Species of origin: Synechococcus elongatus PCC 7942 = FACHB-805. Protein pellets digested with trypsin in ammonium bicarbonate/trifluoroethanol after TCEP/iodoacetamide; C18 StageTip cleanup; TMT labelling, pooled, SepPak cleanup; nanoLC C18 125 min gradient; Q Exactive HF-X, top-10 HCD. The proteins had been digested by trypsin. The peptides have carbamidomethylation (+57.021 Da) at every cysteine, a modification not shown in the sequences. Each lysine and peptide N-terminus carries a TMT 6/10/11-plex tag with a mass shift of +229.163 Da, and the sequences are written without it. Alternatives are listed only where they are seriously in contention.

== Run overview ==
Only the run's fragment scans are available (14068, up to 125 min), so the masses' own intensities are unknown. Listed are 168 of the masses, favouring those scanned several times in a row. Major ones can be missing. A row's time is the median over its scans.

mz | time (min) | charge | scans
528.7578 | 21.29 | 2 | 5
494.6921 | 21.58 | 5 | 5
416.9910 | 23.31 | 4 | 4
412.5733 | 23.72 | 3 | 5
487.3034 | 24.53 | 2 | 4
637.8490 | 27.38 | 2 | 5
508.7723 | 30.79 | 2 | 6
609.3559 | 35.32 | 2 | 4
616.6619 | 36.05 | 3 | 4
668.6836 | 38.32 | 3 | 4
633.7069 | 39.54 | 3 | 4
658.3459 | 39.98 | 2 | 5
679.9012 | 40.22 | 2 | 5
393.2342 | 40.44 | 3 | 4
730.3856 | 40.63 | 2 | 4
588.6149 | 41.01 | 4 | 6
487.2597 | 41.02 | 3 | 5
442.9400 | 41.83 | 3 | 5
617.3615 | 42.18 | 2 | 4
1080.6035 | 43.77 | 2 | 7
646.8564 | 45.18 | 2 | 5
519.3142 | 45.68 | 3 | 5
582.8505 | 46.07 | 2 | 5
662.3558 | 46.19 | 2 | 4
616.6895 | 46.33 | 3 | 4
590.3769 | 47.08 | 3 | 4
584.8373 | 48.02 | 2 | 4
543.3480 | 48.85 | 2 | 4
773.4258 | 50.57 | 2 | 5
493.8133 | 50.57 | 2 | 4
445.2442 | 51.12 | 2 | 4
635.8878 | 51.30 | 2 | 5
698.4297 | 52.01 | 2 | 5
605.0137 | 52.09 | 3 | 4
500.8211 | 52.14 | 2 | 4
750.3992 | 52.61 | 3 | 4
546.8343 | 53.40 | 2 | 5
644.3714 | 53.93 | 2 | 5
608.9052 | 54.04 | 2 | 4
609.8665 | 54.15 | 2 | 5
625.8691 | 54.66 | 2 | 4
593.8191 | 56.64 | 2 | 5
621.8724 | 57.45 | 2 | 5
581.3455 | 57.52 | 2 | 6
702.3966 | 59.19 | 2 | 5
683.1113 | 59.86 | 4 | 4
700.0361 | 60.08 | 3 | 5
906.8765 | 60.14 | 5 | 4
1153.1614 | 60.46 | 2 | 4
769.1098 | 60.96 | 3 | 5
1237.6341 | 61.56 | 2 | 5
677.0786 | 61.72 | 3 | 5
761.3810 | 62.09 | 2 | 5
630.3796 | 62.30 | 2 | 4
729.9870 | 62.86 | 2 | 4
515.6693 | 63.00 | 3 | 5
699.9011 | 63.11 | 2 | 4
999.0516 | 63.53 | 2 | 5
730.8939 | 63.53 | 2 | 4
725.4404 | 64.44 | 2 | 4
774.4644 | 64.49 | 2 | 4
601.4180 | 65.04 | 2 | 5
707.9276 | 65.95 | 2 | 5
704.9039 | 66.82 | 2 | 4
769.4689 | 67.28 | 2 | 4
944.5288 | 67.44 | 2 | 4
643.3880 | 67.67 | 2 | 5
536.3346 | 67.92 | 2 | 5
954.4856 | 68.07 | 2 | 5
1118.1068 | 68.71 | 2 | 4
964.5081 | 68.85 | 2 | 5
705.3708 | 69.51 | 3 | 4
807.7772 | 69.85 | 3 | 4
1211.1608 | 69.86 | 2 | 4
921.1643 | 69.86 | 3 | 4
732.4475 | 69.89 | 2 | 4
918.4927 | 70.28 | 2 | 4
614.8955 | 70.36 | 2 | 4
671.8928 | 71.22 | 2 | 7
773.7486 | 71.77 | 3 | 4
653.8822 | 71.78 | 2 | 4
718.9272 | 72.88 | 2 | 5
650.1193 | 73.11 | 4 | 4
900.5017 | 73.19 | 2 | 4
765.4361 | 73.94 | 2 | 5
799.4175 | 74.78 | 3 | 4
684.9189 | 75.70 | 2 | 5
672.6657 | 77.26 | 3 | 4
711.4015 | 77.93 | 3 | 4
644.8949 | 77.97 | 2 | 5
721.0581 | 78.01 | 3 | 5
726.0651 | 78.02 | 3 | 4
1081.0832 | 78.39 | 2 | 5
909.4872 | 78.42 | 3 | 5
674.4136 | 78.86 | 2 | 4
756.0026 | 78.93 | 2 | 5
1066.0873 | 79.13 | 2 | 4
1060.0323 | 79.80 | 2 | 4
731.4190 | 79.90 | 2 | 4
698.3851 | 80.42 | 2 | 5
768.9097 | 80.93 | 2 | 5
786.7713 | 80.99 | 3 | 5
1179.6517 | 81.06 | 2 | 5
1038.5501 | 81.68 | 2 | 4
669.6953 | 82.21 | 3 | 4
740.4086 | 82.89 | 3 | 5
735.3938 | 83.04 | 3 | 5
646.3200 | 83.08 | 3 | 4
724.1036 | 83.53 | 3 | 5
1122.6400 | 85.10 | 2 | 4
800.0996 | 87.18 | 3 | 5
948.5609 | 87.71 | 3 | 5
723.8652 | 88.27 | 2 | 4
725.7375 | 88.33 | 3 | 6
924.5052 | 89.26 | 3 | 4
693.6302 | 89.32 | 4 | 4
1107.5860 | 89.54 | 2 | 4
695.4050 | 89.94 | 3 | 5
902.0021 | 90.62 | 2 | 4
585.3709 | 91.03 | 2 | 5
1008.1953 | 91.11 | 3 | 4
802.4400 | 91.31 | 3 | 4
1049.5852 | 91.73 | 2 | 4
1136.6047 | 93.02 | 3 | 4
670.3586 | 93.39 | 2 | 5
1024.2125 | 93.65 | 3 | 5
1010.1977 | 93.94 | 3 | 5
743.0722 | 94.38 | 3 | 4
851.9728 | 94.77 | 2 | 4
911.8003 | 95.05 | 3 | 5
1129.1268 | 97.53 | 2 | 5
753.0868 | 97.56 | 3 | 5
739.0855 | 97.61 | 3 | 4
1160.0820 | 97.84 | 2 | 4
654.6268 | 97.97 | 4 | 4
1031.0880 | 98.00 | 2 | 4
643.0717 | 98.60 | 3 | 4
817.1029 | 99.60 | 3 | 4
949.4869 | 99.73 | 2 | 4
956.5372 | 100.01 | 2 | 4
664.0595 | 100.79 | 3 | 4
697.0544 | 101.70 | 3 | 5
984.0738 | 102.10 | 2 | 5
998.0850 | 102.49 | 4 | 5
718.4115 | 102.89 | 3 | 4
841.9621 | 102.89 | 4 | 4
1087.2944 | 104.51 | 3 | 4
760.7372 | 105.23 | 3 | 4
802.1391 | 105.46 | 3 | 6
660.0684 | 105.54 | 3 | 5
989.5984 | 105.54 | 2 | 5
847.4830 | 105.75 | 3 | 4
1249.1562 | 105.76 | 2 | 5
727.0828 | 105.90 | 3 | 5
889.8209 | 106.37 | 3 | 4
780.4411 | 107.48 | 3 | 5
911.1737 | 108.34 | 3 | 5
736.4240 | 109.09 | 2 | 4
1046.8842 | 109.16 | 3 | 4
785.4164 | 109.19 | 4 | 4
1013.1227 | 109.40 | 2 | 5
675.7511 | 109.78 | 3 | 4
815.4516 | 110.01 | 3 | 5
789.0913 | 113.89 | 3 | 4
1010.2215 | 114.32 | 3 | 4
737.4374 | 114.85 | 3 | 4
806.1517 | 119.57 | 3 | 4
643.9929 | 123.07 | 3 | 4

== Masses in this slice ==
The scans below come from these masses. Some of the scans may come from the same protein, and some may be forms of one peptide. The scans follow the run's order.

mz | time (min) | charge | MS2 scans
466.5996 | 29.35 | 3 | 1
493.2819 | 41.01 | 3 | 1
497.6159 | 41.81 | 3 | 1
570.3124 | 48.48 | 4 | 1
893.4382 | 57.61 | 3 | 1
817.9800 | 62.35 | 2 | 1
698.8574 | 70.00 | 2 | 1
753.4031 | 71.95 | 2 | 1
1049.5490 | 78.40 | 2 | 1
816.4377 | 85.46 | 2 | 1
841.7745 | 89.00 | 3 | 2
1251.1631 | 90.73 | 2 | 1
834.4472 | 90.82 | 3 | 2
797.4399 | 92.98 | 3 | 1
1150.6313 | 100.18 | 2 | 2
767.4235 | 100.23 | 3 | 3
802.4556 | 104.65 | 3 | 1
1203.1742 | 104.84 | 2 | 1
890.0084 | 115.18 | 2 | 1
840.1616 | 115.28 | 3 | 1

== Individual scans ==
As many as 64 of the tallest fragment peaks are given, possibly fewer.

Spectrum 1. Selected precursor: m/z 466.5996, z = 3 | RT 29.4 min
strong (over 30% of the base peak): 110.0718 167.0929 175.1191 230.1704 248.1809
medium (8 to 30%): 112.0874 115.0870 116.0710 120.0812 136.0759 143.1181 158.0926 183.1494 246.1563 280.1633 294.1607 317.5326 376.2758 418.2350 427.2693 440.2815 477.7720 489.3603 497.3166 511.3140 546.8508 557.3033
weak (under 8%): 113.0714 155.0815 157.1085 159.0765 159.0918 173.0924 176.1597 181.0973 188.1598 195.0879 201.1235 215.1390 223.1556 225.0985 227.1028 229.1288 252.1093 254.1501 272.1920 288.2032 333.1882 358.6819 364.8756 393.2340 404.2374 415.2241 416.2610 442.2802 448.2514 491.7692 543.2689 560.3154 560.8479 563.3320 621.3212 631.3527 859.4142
Marked peaks: 112.09 Imm-R-NH3, 120.08 Imm-F, 136.08 Imm-Y, 157.11 y1-H2O, 158.09 y1-NH3, 175.12 y1, 230.17 cleaved tag, 416.26 y3, 418.24 b5(2+), 440.28 b2-NH3, 491.77 b6(2+), 563.33 y4
Sequence: RAYSQFLQR
Conf.: good, 90%
From: 4-alpha-glucanotransferase (Synpcc7942_1019, Q31PH0)

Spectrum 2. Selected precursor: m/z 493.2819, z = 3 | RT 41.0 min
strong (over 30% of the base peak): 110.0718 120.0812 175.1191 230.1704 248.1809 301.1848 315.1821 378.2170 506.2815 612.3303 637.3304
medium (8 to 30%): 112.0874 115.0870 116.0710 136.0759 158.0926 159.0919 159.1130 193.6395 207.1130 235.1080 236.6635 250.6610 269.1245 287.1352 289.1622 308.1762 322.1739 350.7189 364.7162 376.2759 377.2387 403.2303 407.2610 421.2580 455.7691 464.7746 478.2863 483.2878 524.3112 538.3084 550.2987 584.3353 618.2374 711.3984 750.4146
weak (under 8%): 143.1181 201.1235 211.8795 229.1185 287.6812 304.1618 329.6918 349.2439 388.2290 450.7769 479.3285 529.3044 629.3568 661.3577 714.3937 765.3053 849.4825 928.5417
Marked peaks: 112.09 Imm-R-NH3, 120.08 Imm-F, 158.09 y1-NH3, 175.12 y1, 193.64 b1(2+), 201.12 int(LS), 207.11 int(SF-CO), 229.12 int(EV), 230.17 cleaved tag, 235.11 int(SF), 250.66 b2(2+), 287.14 y2-NH3, 304.16 y2, 315.18 b3(2+), 364.72 b4(2+), 403.23 y3, 421.26 b5(2+), 455.77 b6-H2O(2+), 464.77 b6(2+), 483.29 b2-NH3, 529.30 b7-H2O(2+), 538.31 b7(2+), 550.30 y4, 612.33 b3-NH3, 629.36 b3, 637.33 y5, 711.40 b4-NH3, 750.41 y6, 849.48 y7, 928.54 b6
Sequence: RNEVLSFVER
Conf.: firm, 99%
From: Methionine--tRNA ligase (metG, Q31P47)

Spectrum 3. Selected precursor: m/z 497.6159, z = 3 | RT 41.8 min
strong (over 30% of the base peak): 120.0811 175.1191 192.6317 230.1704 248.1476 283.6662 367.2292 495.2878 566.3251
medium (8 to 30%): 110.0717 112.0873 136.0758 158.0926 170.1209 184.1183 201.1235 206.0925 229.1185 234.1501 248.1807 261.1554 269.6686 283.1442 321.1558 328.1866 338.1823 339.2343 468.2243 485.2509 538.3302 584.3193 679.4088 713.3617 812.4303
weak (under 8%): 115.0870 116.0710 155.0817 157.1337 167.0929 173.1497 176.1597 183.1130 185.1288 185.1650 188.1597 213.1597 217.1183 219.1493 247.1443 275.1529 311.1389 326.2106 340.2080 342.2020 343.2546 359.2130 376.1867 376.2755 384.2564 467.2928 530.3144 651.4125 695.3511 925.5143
Marked peaks: 110.07 Imm-H, 112.09 Imm-R-NH3, 120.08 Imm-F, 136.08 Imm-Y, 157.13 int(AI-CO), 158.09 y1-NH3, 175.12 y1, 184.12 b1(2+), 185.13 int(AI), 185.17 int(IV-CO), 201.12 int(VE-CO), 213.16 int(IV), 219.15 int(VF-CO), 229.12 int(VE), 230.17 cleaved tag, 247.14 int(VF), 248.15 b2(2+), 275.15 b3-NH3(2+), 283.14 int(FY-CO), 283.67 b3(2+), 311.14 int(FY), 321.16 y2-NH3, 328.19 int(VEV), 338.18 y2, 339.23 a1, 340.21 b4(2+), 342.20 int(IVE), 367.23 b1, 376.19 int(EVF), 467.29 a2, 468.22 y3-NH3, 485.25 y3, 495.29 b2, 538.33 a3, 566.33 b3, 584.32 y4, 651.41 a4, 679.41 b4, 695.35 y5-H2O, 713.36 y5, 812.43 y6, 925.51 y7
Sequence: HQAIVEVFYR
Conf.: firm, 99%
From: Methionine--tRNA ligase (metG, Q31P47)

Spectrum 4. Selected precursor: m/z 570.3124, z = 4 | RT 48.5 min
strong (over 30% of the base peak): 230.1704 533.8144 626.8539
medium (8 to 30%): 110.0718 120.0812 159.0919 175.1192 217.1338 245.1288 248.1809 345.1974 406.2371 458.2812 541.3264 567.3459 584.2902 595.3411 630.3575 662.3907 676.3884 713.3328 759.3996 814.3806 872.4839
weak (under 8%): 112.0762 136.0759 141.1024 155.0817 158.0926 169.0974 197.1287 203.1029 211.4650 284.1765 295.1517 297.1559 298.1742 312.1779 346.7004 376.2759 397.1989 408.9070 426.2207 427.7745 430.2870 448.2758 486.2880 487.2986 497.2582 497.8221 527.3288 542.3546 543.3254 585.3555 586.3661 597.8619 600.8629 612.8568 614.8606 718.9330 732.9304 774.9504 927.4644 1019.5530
Marked peaks: 110.07 Imm-H, 158.09 y1-NH3, 159.09 Imm-W, 175.12 y1, 230.17 cleaved tag, 295.15 y2-NH3, 312.18 y2, 426.22 y3, 427.77 b6(2+), 486.29 b3, 497.26 y4, 533.81 b8(2+), 567.35 b4-H2O, 584.29 y5, 585.36 b4, 626.85 b9(2+), 676.39 b10(2+), 713.33 y6, 732.93 b11(2+), 814.38 y7, 927.46 y8
Sequence: GAQVLRPDWVLTESANHR
Conf.: firm, 99%
From: chorismate mutase (Synpcc7942_1915, Q31LX4)
Likely co-fragmented peptide: DLHPFIESPAVTR, charge 3, m/z 570.98; its peaks: 458.28 b2, 543.33 y5, 595.34 b3, 630.36 y6, 759.40 y7, 872.48 y8, 1019.55 y9

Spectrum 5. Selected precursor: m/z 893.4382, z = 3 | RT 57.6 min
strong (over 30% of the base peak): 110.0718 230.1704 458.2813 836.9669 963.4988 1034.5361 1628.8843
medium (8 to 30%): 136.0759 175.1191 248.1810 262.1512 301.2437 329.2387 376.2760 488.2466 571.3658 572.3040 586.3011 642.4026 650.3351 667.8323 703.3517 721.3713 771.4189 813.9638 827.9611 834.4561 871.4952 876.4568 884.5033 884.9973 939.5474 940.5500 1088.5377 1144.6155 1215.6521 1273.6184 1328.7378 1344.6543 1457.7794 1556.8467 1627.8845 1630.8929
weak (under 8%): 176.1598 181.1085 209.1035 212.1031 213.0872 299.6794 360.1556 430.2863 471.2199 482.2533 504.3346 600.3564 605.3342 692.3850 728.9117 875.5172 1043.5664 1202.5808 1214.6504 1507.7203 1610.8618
Marked peaks: 110.07 Imm-H, 136.08 Imm-Y, 175.12 y1, 181.11 int(AH-CO), 209.10 int(AH), 212.10 int(NP), 213.09 int(PD), 230.17 cleaved tag, 262.15 y2, 360.16 int(PDF), 471.22 y4-NH3, 488.25 y4, 586.30 b8(2+), 650.34 b3, 667.83 b9(2+), 703.35 b10(2+), 721.37 b4, 834.46 b5, 876.46 y7, 963.50 b6, 1034.54 b7, 1088.54 y9, 1202.58 y10, 1273.62 y11, 1344.65 y12, 1507.72 y13
Sequence: YQEALEAHYAANPDFIQPESR
Conf.: firm, 99%
From: Methionine--tRNA ligase (metG, Q31P47)

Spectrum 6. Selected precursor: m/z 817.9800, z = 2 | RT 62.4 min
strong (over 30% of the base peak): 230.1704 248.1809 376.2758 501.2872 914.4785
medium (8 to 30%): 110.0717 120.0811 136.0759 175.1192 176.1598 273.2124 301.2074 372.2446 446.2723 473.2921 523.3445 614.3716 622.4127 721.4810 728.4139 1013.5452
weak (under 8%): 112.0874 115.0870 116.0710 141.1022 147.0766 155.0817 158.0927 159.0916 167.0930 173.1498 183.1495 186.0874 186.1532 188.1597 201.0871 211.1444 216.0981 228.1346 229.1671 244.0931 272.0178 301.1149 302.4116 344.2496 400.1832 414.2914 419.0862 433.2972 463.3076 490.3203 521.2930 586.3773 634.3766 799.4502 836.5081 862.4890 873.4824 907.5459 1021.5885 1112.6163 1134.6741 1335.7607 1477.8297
Marked peaks: 120.08 Imm-F, 158.09 int(NA-CO), 186.09 int(NA), 201.09 int(AE), 228.13 int(IN), 230.17 cleaved tag, 273.21 a1, 301.11 int(NAD), 301.21 b1, 344.25 a2, 372.24 b2, 376.28 y1, 400.18 int(NADV), 473.29 a3, 501.29 b3, 523.34 y2, 586.38 a4, 614.37 b4, 622.41 y3, 721.48 y4, 728.41 b5, 799.45 b6, 836.51 y5, 907.55 y6, 914.48 b7, 1013.55 b8, 1021.59 y7, 1112.62 b9, 1134.67 y8
Sequence: AAEINADVVFK
Conf.: firm, 99%
From: Uridylate kinase (pyrH, Q31QY1)

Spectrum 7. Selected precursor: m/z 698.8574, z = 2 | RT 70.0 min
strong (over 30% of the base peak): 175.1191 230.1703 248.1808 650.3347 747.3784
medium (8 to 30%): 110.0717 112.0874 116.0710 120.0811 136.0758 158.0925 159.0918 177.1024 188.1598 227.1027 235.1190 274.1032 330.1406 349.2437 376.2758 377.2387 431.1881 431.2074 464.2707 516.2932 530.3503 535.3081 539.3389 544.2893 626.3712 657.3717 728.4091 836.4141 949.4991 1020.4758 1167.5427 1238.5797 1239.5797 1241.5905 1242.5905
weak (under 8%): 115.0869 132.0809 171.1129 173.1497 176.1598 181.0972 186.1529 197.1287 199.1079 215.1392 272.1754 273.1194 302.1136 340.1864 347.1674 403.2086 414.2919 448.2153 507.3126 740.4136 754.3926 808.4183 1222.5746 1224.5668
Marked peaks: 112.09 Imm-R-NH3, 120.08 Imm-F, 158.09 y1-NH3, 159.09 Imm-W, 175.12 y1, 197.13 int(LT-H2O), 215.14 int(LT), 230.17 cleaved tag, 273.12 y2-NH3, 274.10 int(SAD), 302.11 int(DW), 330.14 y3-NH3, 347.17 y3, 349.24 a1, 377.24 b1, 431.19 y4-NH3, 448.22 y4, 464.27 b2, 507.31 a3, 535.31 b3, 650.33 b4, 747.38 y6, 808.42 a5, 836.41 b5, 949.50 b6, 1020.48 y9
Sequence: FSADWLTGDR
Conf.: firm, 99%
From: 4-alpha-glucanotransferase (Synpcc7942_1019, Q31PH0)

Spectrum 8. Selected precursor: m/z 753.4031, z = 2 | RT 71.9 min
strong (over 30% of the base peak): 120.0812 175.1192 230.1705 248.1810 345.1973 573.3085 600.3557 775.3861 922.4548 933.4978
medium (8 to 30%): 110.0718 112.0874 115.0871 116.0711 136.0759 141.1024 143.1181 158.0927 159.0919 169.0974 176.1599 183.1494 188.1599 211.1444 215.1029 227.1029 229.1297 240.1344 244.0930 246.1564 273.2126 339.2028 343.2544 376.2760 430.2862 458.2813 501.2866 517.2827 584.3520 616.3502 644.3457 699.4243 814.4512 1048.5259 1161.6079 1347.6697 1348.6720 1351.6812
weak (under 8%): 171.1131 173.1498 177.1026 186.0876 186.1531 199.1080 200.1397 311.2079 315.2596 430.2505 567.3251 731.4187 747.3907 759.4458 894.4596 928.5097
Marked peaks: 112.09 Imm-R-NH3, 120.08 Imm-F, 141.10 int(PA-CO), 143.12 int(AV-CO), 158.09 y1-NH3, 169.10 int(PA), 171.11 int(AV), 175.12 y1, 229.13 y2-NH3, 230.17 cleaved tag, 240.13 int(PAA), 246.16 y2, 339.20 int(PAAV), 345.20 b1, 430.29 a2, 458.28 b2, 567.33 y6-NH3, 573.31 b3, 584.35 y6, 616.35 a4, 644.35 b4, 731.42 y7, 747.39 a5, 775.39 b5, 894.46 a6, 922.45 b6, 933.50 y9, 1048.53 y10, 1161.61 y11
Sequence: DLDAMFPAAVAR
Conf.: firm, 99%
From: chorismate mutase (Synpcc7942_1915, Q31LX4)

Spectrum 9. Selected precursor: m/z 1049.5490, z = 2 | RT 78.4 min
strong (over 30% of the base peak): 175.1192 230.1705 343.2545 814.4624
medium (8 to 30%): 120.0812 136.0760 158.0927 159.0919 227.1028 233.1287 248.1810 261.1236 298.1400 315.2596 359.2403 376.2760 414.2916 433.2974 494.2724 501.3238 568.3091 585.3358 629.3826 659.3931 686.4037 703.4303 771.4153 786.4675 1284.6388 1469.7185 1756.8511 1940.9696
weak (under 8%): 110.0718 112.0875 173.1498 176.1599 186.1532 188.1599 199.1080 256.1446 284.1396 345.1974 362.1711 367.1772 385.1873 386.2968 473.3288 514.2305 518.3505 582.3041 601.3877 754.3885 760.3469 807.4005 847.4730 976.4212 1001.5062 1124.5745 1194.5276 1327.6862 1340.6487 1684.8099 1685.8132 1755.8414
Marked peaks: 112.09 Imm-R-NH3, 158.09 y1-NH3, 159.09 Imm-W, 175.12 y1, 199.11 int(PE-CO), 227.10 int(PE), 230.17 cleaved tag, 256.14 int(PW-CO), 284.14 int(PW), 298.14 int(PEA), 315.26 a1, 343.25 b1, 359.24 y3, 367.18 int(PWT-H2O), 385.19 int(PWT), 386.30 a2, 414.29 b2, 473.33 a3, 501.32 b3, 514.23 int(PWTE), 568.31 y5-NH3, 585.34 y5, 601.39 a4, 629.38 b4, 686.40 b5, 754.39 y6-NH3, 771.42 y6, 786.47 a6, 814.46 b6, 1001.51 y8, 1284.64 y10, 1327.69 b10, 1469.72 y12, 1684.81 y14, 1685.81 y14 M+1, 1755.84 y15, 1756.85 y15 M+1
Sequence: LASQGQPWTEWPEALR
Conf.: firm, 99%
From: 4-alpha-glucanotransferase (Synpcc7942_1019, Q31PH0)

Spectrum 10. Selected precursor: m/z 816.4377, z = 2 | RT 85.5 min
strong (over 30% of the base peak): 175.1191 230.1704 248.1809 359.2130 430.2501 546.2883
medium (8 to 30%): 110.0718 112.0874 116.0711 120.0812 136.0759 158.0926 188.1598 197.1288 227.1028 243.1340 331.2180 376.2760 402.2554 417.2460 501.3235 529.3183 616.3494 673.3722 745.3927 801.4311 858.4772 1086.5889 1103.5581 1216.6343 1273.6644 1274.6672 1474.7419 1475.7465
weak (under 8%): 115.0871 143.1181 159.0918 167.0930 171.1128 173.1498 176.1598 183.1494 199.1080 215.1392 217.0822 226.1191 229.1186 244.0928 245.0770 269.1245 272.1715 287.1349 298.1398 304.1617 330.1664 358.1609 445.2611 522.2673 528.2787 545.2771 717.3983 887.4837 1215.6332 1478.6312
Marked peaks: 112.09 Imm-R-NH3, 143.12 int(AV-CO), 158.09 y1-NH3, 171.11 int(AV), 175.12 y1, 215.14 int(EL-CO), 217.08 int(SE), 229.12 int(LD), 230.17 cleaved tag, 243.13 int(EL), 245.08 int(DE), 287.13 y2-NH3, 304.16 y2, 330.17 int(SEL), 331.22 a1, 358.16 int(LDE), 359.21 b1, 402.26 a2, 417.25 y3, 430.25 b2, 501.32 a3, 528.28 y4-H2O, 529.32 b3, 546.29 y4, 616.35 b4, 717.40 a5, 745.39 b5, 858.48 b6, 887.48 y7, 1086.59 b8, 1103.56 y9, 1215.63 b9, 1216.63 b9 M+1, 1273.66 y11, 1274.67 y11 M+1
Sequence: EAVSELLDELER
Conf.: firm, 99%
From: chorismate mutase (Synpcc7942_1915, Q31LX4)

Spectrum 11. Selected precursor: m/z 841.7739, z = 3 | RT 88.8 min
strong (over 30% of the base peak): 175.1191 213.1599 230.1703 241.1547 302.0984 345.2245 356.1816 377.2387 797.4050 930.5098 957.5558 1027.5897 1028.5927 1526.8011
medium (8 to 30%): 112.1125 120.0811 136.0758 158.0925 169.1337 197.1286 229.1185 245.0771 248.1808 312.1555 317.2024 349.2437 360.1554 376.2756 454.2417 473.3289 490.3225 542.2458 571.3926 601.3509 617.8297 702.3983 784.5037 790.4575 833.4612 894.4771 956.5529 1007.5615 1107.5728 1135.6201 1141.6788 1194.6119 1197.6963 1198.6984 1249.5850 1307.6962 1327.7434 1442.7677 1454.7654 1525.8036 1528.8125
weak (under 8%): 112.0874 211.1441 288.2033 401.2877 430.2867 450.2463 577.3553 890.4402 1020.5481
Marked peaks: 112.09 Imm-R-NH3, 120.08 Imm-F, 158.09 y1-NH3, 175.12 y1, 230.17 cleaved tag, 317.20 b1, 345.22 y3, 360.16 int(DPF), 430.29 b2, 454.24 y8(2+), 601.35 b4, 617.83 y11(2+), 702.40 b5, 797.41 y14(2+), 890.44 y8-NH3, 930.51 b7
Sequence: SLGNTLDPFDLVDRFGSDAVR
Conf.: good, 90%
From: Methionine--tRNA ligase (metG, Q31P47)
Likely co-fragmented peptide: FLSSTELQVAFGR, charge 2, m/z 842.47; its peaks: 450.25 y4, 490.32 b2, 577.36 b3, 790.46 y7, 894.48 b6, 1007.56 b7, 1020.55 y9, 1107.57 y10, 1135.62 b8, 1194.61 y11, 1307.70 y12

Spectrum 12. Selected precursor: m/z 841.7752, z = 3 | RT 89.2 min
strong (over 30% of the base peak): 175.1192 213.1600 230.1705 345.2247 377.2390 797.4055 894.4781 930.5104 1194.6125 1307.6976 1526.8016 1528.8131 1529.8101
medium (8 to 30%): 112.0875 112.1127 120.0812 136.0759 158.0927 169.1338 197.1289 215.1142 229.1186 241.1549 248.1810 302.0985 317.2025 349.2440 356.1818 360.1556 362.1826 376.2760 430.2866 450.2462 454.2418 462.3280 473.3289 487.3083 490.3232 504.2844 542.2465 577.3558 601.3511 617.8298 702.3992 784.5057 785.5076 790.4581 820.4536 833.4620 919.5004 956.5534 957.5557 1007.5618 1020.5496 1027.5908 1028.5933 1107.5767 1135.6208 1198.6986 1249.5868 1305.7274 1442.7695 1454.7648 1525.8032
The same precursor as scan 11 and at about the same time. The peaks in common include that scan's b4, b5, b7, y1, y3, y8(2+), y11(2+) and y14(2+).
Marked peaks: 112.09 Imm-R-NH3, 120.08 Imm-F, 158.09 y1-NH3, 175.12 y1, 230.17 cleaved tag, 317.20 b1, 345.22 y3, 360.16 int(DPF), 430.29 b2, 454.24 y8(2+), 487.31 b3, 601.35 b4, 617.83 y11(2+), 702.40 b5, 797.41 y14(2+), 930.51 b7
Sequence: SLGNTLDPFDLVDRFGSDAVR
Conf.: firm, 99%
From: Methionine--tRNA ligase (metG, Q31P47)
Likely co-fragmented peptide: FLSSTELQVAFGR, charge 2, m/z 842.47; its peaks: 450.25 y4, 490.32 b2, 577.36 b3, 790.46 y7, 894.48 b6, 919.50 y8, 1007.56 b7, 1020.55 y9, 1107.58 y10, 1135.62 b8, 1194.61 y11, 1305.73 b10, 1307.70 y12

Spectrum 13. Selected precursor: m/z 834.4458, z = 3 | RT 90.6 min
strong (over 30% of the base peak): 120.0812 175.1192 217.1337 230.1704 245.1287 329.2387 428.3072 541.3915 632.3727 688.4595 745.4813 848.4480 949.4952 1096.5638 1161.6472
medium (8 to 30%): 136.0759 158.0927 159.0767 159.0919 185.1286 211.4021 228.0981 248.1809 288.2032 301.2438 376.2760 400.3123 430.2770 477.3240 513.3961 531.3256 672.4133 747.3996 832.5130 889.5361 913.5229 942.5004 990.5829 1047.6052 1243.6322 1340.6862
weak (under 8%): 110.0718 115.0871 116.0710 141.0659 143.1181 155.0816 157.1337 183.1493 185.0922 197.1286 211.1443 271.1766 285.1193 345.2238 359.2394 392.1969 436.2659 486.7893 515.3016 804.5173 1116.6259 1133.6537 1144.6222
Marked peaks: 120.08 Imm-F, 141.07 int(GT-H2O), 157.13 int(AL-CO), 158.09 y1-NH3, 159.08 int(GT), 175.12 y1, 185.13 int(AL), 217.13 int(PF-CO), 230.17 cleaved tag, 245.13 int(PF), 271.18 y2-NH3, 288.20 y2, 301.24 a1, 329.24 b1, 359.24 y3, 392.20 int(PFF), 400.31 a2, 428.31 b2, 430.28 y4, 513.40 a3, 531.33 y5, 541.39 b3, 632.37 y6, 688.46 b4, 745.48 b5, 747.40 y7, 804.52 a6, 832.51 b6, 848.45 y8, 889.54 b7, 949.50 y9, 990.58 b8, 1047.61 b9, 1096.56 y10, 1133.65 a10, 1144.62 b10-NH3, 1161.65 b10, 1243.63 y11, 1340.69 y12
Sequence: VVIFGSGTGNPFFTTDTTAALR
Conf.: firm, 99%
From: Uridylate kinase (pyrH, Q31QY1)

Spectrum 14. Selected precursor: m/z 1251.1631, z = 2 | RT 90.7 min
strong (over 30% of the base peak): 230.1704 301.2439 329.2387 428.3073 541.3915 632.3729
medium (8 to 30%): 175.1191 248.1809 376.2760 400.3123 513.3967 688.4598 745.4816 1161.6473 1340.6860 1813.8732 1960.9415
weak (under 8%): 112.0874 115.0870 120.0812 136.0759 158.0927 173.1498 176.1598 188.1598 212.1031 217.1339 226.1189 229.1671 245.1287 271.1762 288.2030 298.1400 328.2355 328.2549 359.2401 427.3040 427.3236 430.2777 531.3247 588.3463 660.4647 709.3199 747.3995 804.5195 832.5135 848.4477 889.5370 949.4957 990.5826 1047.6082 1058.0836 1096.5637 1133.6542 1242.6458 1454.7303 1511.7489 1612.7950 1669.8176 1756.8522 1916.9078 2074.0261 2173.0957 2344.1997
The same neutral mass as scan 13, in a different charge state and at about the same time. The peaks in common include that scan's y4, y5, y6, y7, y8, y9, y10 and y12.
Marked peaks: 112.09 Imm-R-NH3, 120.08 Imm-F, 158.09 y1-NH3, 175.12 y1, 212.10 int(NP), 217.13 int(PF-CO), 230.17 cleaved tag, 245.13 int(PF), 271.18 y2-NH3, 288.20 y2, 301.24 a1, 329.24 b1, 359.24 y3, 400.31 a2, 428.31 b2, 430.28 y4, 513.40 a3, 531.32 y5, 541.39 b3, 632.37 y6, 660.46 a4, 688.46 b4, 709.32 int(PFFTTD), 745.48 b5, 747.40 y7, 804.52 a6, 832.51 b6, 848.45 y8, 889.54 b7, 949.50 y9, 990.58 b8, 1047.61 b9, 1096.56 y10, 1133.65 a10, 1161.65 b10, 1242.65 precursor-NH3(2+), 1340.69 y12, 1454.73 y13, 1511.75 y14, 1612.80 y15, 1669.82 y16, 1756.85 y17, 1813.87 y18, 1960.94 y19, 2074.03 y20, 2173.10 y21
Sequence: VVIFGSGTGNPFFTTDTTAALR
Conf.: firm, 99%
From: Uridylate kinase (pyrH, Q31QY1)

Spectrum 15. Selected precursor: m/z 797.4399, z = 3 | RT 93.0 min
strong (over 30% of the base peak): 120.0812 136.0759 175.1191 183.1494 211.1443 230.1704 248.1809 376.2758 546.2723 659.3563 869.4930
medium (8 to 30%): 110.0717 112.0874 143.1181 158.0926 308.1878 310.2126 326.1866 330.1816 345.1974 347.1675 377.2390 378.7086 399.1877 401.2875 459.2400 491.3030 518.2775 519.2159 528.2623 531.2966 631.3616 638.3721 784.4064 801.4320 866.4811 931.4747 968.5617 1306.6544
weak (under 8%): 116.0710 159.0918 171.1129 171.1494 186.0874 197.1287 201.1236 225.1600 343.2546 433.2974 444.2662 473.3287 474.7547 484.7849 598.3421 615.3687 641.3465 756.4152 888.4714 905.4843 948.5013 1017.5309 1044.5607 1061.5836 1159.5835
Marked peaks: 112.09 Imm-R-NH3, 120.08 Imm-F, 158.09 y1-NH3, 175.12 y1, 183.15 int(IP-CO), 201.12 int(SI), 211.14 int(IP), 230.17 cleaved tag, 308.19 y5(2+), 310.21 int(PIV), 345.20 b1, 459.24 b2, 474.75 y8(2+), 518.28 a3, 528.26 b3-H2O, 531.30 y9(2+), 546.27 b3, 598.34 y5-NH3, 615.37 y5, 631.36 a4, 641.35 b4-H2O, 659.36 b4, 756.42 b5, 784.41 y7-NH3, 801.43 y7, 866.48 y15(2+), 869.49 b6, 931.47 y8-NH3, 948.50 y8, 968.56 b7, 1044.56 y9-NH3, 1061.58 y9, 1159.58 y10-NH3, 1306.65 y11-NH3
Sequence: DNSIPIVVFDLFGEGNIRR
Conf.: firm, 99%
From: Uridylate kinase (pyrH, Q31QY1)

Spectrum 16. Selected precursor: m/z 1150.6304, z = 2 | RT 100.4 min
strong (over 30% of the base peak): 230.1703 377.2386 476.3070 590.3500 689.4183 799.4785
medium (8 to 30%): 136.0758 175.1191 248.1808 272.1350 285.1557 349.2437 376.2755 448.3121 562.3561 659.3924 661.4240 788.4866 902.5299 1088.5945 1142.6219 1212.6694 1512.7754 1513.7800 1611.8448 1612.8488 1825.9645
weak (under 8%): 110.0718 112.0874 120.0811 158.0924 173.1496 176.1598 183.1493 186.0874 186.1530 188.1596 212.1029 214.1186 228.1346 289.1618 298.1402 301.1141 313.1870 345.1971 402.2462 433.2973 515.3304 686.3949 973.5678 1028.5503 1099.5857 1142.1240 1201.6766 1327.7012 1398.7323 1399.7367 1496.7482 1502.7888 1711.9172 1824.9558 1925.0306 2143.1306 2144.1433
Marked peaks: 112.09 Imm-R-NH3, 120.08 Imm-F, 158.09 y1-NH3, 175.12 y1, 186.09 int(NA), 214.12 int(VN), 228.13 int(NL), 230.17 cleaved tag, 272.14 y2-NH3, 285.16 int(VNA), 289.16 y2, 301.11 int(NAD), 313.19 int(VNV), 349.24 a1, 377.24 b1, 402.25 y3, 448.31 a2, 476.31 b2, 515.33 y4, 562.36 a3, 590.35 b3, 661.42 a4, 686.39 y6, 689.42 b4, 788.49 b5, 799.48 y7, 902.53 b6, 973.57 b7, 1028.55 y9, 1088.59 b8, 1099.59 y10, 1142.12 precursor-NH3(2+), 1142.62 precursor-NH3(2+) M+1, 1201.68 b9, 1212.67 y11, 1327.70 y12, 1398.73 y13, 1399.74 y13 M+1, 1512.78 y14, 1513.78 y14 M+1, 1611.84 y15, 1612.85 y15 M+1, 1824.96 y17, 1825.96 y17 M+1
Sequence: FVNVVNADLANDLGNLLNR
Conf.: firm, 99%
From: Methionine--tRNA ligase (metG, Q31P47)

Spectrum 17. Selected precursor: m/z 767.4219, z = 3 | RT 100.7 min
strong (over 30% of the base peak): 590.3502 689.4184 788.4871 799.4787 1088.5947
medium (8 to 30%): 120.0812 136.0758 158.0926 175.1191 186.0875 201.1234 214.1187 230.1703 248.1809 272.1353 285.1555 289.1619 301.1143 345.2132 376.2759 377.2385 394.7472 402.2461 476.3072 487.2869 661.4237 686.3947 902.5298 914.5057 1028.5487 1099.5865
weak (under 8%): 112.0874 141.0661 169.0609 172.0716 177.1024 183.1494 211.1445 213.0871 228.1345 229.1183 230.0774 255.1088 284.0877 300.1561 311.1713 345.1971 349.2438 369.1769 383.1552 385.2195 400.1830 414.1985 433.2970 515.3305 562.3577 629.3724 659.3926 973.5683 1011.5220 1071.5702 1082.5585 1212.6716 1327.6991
The same neutral mass as scan 16, at another charge and at about the same time. Shared peaks include scan 16's y3, y4, y6, y7, y9, y10, y11 and y12.
Marked peaks: 112.09 Imm-R-NH3, 120.08 Imm-F, 158.09 y1-NH3, 172.07 int(GN), 175.12 y1, 186.09 int(NA), 201.12 int(DL-CO), 214.12 int(VN), 228.13 int(NL), 229.12 int(DL), 230.08 int(ND), 230.17 cleaved tag, 272.14 y2-NH3, 285.16 int(VNA), 289.16 y2, 300.16 int(ADL), 301.11 int(NAD), 349.24 a1, 377.24 b1, 385.22 y3-NH3, 400.18 int(VNAD), 402.25 y3, 414.20 int(NADL), 476.31 b2, 515.33 y4, 562.36 a3, 590.35 b3, 629.37 y5, 661.42 a4, 686.39 y6, 689.42 b4, 788.49 b5, 799.48 y7, 902.53 b6, 914.51 y8, 973.57 b7, 1011.52 y9-NH3, 1028.55 y9, 1071.57 b8-NH3, 1082.56 y10-NH3, 1088.59 b8, 1099.59 y10, 1212.67 y11, 1327.70 y12
Sequence: FVNVVNADLANDLGNLLNR
Conf.: firm, 99%
From: Methionine--tRNA ligase (metG, Q31P47)

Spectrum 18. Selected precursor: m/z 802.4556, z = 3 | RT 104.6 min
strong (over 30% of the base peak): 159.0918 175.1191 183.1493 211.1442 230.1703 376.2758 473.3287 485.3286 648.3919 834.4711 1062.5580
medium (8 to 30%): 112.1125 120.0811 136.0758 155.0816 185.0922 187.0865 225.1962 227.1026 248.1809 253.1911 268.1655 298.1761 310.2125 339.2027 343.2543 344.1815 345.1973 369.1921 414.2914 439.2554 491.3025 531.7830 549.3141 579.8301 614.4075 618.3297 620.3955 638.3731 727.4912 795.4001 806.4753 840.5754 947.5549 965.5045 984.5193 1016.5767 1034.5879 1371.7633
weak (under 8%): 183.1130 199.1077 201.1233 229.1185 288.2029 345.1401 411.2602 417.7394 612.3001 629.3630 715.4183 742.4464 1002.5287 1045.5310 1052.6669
Marked peaks: 136.08 Imm-Y, 155.08 int(PG), 159.09 Imm-W, 175.12 y1, 183.11 int(LS-H2O), 183.15 int(PL-CO), 185.09 int(SP), 201.12 int(LS), 211.14 int(PL), 230.17 cleaved tag, 268.17 int(PGI), 298.18 int(LSP), 310.21 int(PLV), 343.25 b1, 345.14 int(SQE), 411.26 int(LSPL), 414.29 b2, 485.33 b3, 531.78 y9(2+), 612.30 int(PGISQE), 620.40 a4, 648.39 b4, 795.40 y6, 806.48 a5, 834.47 b5, 947.55 b6, 965.50 y8, 1016.58 b7-H2O, 1034.59 b7, 1045.53 y9-NH3, 1062.56 y9, 1371.76 y12
Sequence: LAAYWLSPLVPGISQEIYR
Conf.: firm, 99%
From: Methionine--tRNA ligase (metG, Q31P47)

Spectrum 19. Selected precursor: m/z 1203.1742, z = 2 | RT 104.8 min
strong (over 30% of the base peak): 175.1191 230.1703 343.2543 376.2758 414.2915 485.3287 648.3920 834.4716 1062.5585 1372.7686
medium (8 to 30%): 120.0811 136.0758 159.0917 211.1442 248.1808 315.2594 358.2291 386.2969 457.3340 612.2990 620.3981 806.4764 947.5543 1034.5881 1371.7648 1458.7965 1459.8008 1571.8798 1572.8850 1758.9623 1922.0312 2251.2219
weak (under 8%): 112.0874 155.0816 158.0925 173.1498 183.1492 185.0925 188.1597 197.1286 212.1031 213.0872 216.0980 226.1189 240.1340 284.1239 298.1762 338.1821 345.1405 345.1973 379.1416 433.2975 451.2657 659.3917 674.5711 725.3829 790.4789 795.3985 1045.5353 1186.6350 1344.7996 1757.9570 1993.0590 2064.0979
The same neutral mass as scan 18, in a different charge state and at about the same time. Recurring here: scan 18's b4, b5, b6, b7, y1, y6, y9 and y12.
Marked peaks: 112.09 Imm-R-NH3, 136.08 Imm-Y, 155.08 int(PG), 158.09 y1-NH3, 159.09 Imm-W, 175.12 y1, 183.15 int(PL-CO), 185.09 int(SP), 197.13 int(VP), 211.14 int(PL), 216.10 int(SQ), 230.17 cleaved tag, 298.18 int(LSP), 315.26 a1, 338.18 y2, 343.25 b1, 345.14 int(SQE), 386.30 a2, 414.29 b2, 451.27 y3, 457.33 a3, 485.33 b3, 612.30 int(PGISQE), 620.40 a4, 648.39 b4, 795.40 y6, 806.48 a5, 834.47 b5, 947.55 b6, 1034.59 b7, 1045.54 y9-NH3, 1062.56 y9, 1371.76 y12, 1372.77 y12 M+1, 1458.80 y13, 1459.80 y13 M+1, 1571.88 y14, 1572.89 y14 M+1, 1757.96 y15
Sequence: LAAYWLSPLVPGISQEIYR
Conf.: firm, 99%
From: Methionine--tRNA ligase (metG, Q31P47)

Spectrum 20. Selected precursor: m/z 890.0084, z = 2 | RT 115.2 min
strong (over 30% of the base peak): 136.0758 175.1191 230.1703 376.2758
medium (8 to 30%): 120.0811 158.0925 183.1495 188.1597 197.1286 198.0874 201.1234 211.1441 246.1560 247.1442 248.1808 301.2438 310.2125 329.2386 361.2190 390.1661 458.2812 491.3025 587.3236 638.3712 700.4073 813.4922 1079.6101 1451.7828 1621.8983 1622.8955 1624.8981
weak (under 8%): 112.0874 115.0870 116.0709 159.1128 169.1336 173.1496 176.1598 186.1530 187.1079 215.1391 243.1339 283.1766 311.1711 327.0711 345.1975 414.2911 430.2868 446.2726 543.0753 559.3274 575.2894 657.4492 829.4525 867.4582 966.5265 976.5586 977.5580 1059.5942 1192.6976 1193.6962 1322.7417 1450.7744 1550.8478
Marked peaks: 112.09 Imm-R-NH3, 136.08 Imm-Y, 158.09 y1-NH3, 175.12 y1, 230.17 cleaved tag, 301.24 a1, 329.24 b1, 361.22 y3, 430.29 a2, 458.28 b2, 559.33 a3, 587.32 b3, 700.41 b4, 813.49 b5, 966.53 y8, 976.56 b6, 977.56 b6 M+1, 1059.59 b7-H2O, 1079.61 y9, 1192.70 y10, 1193.70 y10 M+1, 1450.77 y12
Sequence: VEEILYTVLESVR
Conf.: firm, 99%
From: Methionine--tRNA ligase (metG, Q31P47)

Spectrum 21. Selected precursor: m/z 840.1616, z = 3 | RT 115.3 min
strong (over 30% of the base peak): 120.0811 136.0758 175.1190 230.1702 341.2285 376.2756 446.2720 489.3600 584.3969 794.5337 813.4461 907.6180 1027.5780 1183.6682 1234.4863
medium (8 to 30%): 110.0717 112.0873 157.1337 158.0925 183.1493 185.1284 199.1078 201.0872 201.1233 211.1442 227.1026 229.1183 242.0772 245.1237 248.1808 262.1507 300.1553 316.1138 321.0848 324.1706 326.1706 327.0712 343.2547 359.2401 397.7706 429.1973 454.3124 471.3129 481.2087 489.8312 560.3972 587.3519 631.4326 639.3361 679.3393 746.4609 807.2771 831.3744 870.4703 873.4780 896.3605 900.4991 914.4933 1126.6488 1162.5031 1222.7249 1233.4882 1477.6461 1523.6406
Marked peaks: 112.09 Imm-R-NH3, 158.09 y1-NH3, 175.12 y1, 230.17 cleaved tag, 300.16 int(VEA), 316.11 int(AED), 326.17 int(PEV), 341.23 y3-H2O, 343.25 b1, 359.24 y3, 429.20 int(LAED), 471.31 b3, 584.40 b4, 587.35 y5, 639.34 int(PILAED), 794.53 b6, 813.45 y7, 907.62 b7, 914.49 y8, 1027.58 y9, 1126.65 y10, 1183.67 y11, 1222.72 b10
Sequence: LGALPILAEDLGVITPEVEALR
Conf.: firm, 99%
From: 4-alpha-glucanotransferase (Synpcc7942_1019, Q31PH0)

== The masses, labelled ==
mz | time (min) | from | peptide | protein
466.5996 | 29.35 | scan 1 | RAYSQFLQR | 4-alpha-glucanotransferase (Q31PH0)
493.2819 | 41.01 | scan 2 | RNEVLSFVER | metG
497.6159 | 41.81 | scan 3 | HQAIVEVFYR | metG
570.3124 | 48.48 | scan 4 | GAQVLRPDWVLTESANHR | chorismate mutase (Q31LX4)
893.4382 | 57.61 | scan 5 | YQEALEAHYAANPDFIQPESR | metG
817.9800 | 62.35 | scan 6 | AAEINADVVFK | pyrH
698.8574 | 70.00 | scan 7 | FSADWLTGDR | 4-alpha-glucanotransferase (Q31PH0)
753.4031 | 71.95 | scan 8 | DLDAMFPAAVAR | chorismate mutase (Q31LX4)
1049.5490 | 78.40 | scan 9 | LASQGQPWTEWPEALR | 4-alpha-glucanotransferase (Q31PH0)
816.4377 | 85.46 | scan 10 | EAVSELLDELER | chorismate mutase (Q31LX4)
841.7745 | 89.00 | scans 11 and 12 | SLGNTLDPFDLVDRFGSDAVR | metG
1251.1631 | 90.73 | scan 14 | VVIFGSGTGNPFFTTDTTAALR | pyrH
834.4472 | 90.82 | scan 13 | VVIFGSGTGNPFFTTDTTAALR | pyrH
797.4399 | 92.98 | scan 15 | DNSIPIVVFDLFGEGNIRR | pyrH
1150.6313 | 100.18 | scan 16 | FVNVVNADLANDLGNLLNR | metG
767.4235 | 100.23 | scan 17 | FVNVVNADLANDLGNLLNR | metG
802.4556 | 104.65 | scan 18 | LAAYWLSPLVPGISQEIYR | metG
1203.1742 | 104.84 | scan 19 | LAAYWLSPLVPGISQEIYR | metG
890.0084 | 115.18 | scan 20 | VEEILYTVLESVR | metG
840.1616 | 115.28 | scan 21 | LGALPILAEDLGVITPEVEALR | 4-alpha-glucanotransferase (Q31PH0)

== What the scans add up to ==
- Scans 1, 7, 9 and 21: 4 peptides of 4-alpha-glucanotransferase (Synpcc7942_1019, Q31PH0). These scans cover residues 113-121, 152-167, 336-357 and 475-484 of its 499 residues.
- Scans 2, 3, 5, 11, 12, 16, 17, 18, 19 and 20: 7 peptides of Methionine--tRNA ligase (metG, Q31P47). These scans cover residues 100-109, 168-198, 305-325, 345-363 and 444-475 of its 525 residues.
- Scans 4, 8 and 10: 3 peptides of chorismate mutase (Synpcc7942_1915, Q31LX4). These scans cover residues 24-35, 54-65 and 113-130 of its 130 residues.
- Scans 6, 13, 14 and 15: 3 peptides of Uridylate kinase (pyrH, Q31QY1). These scans cover residues 125-157 and 204-222 of its 240 residues.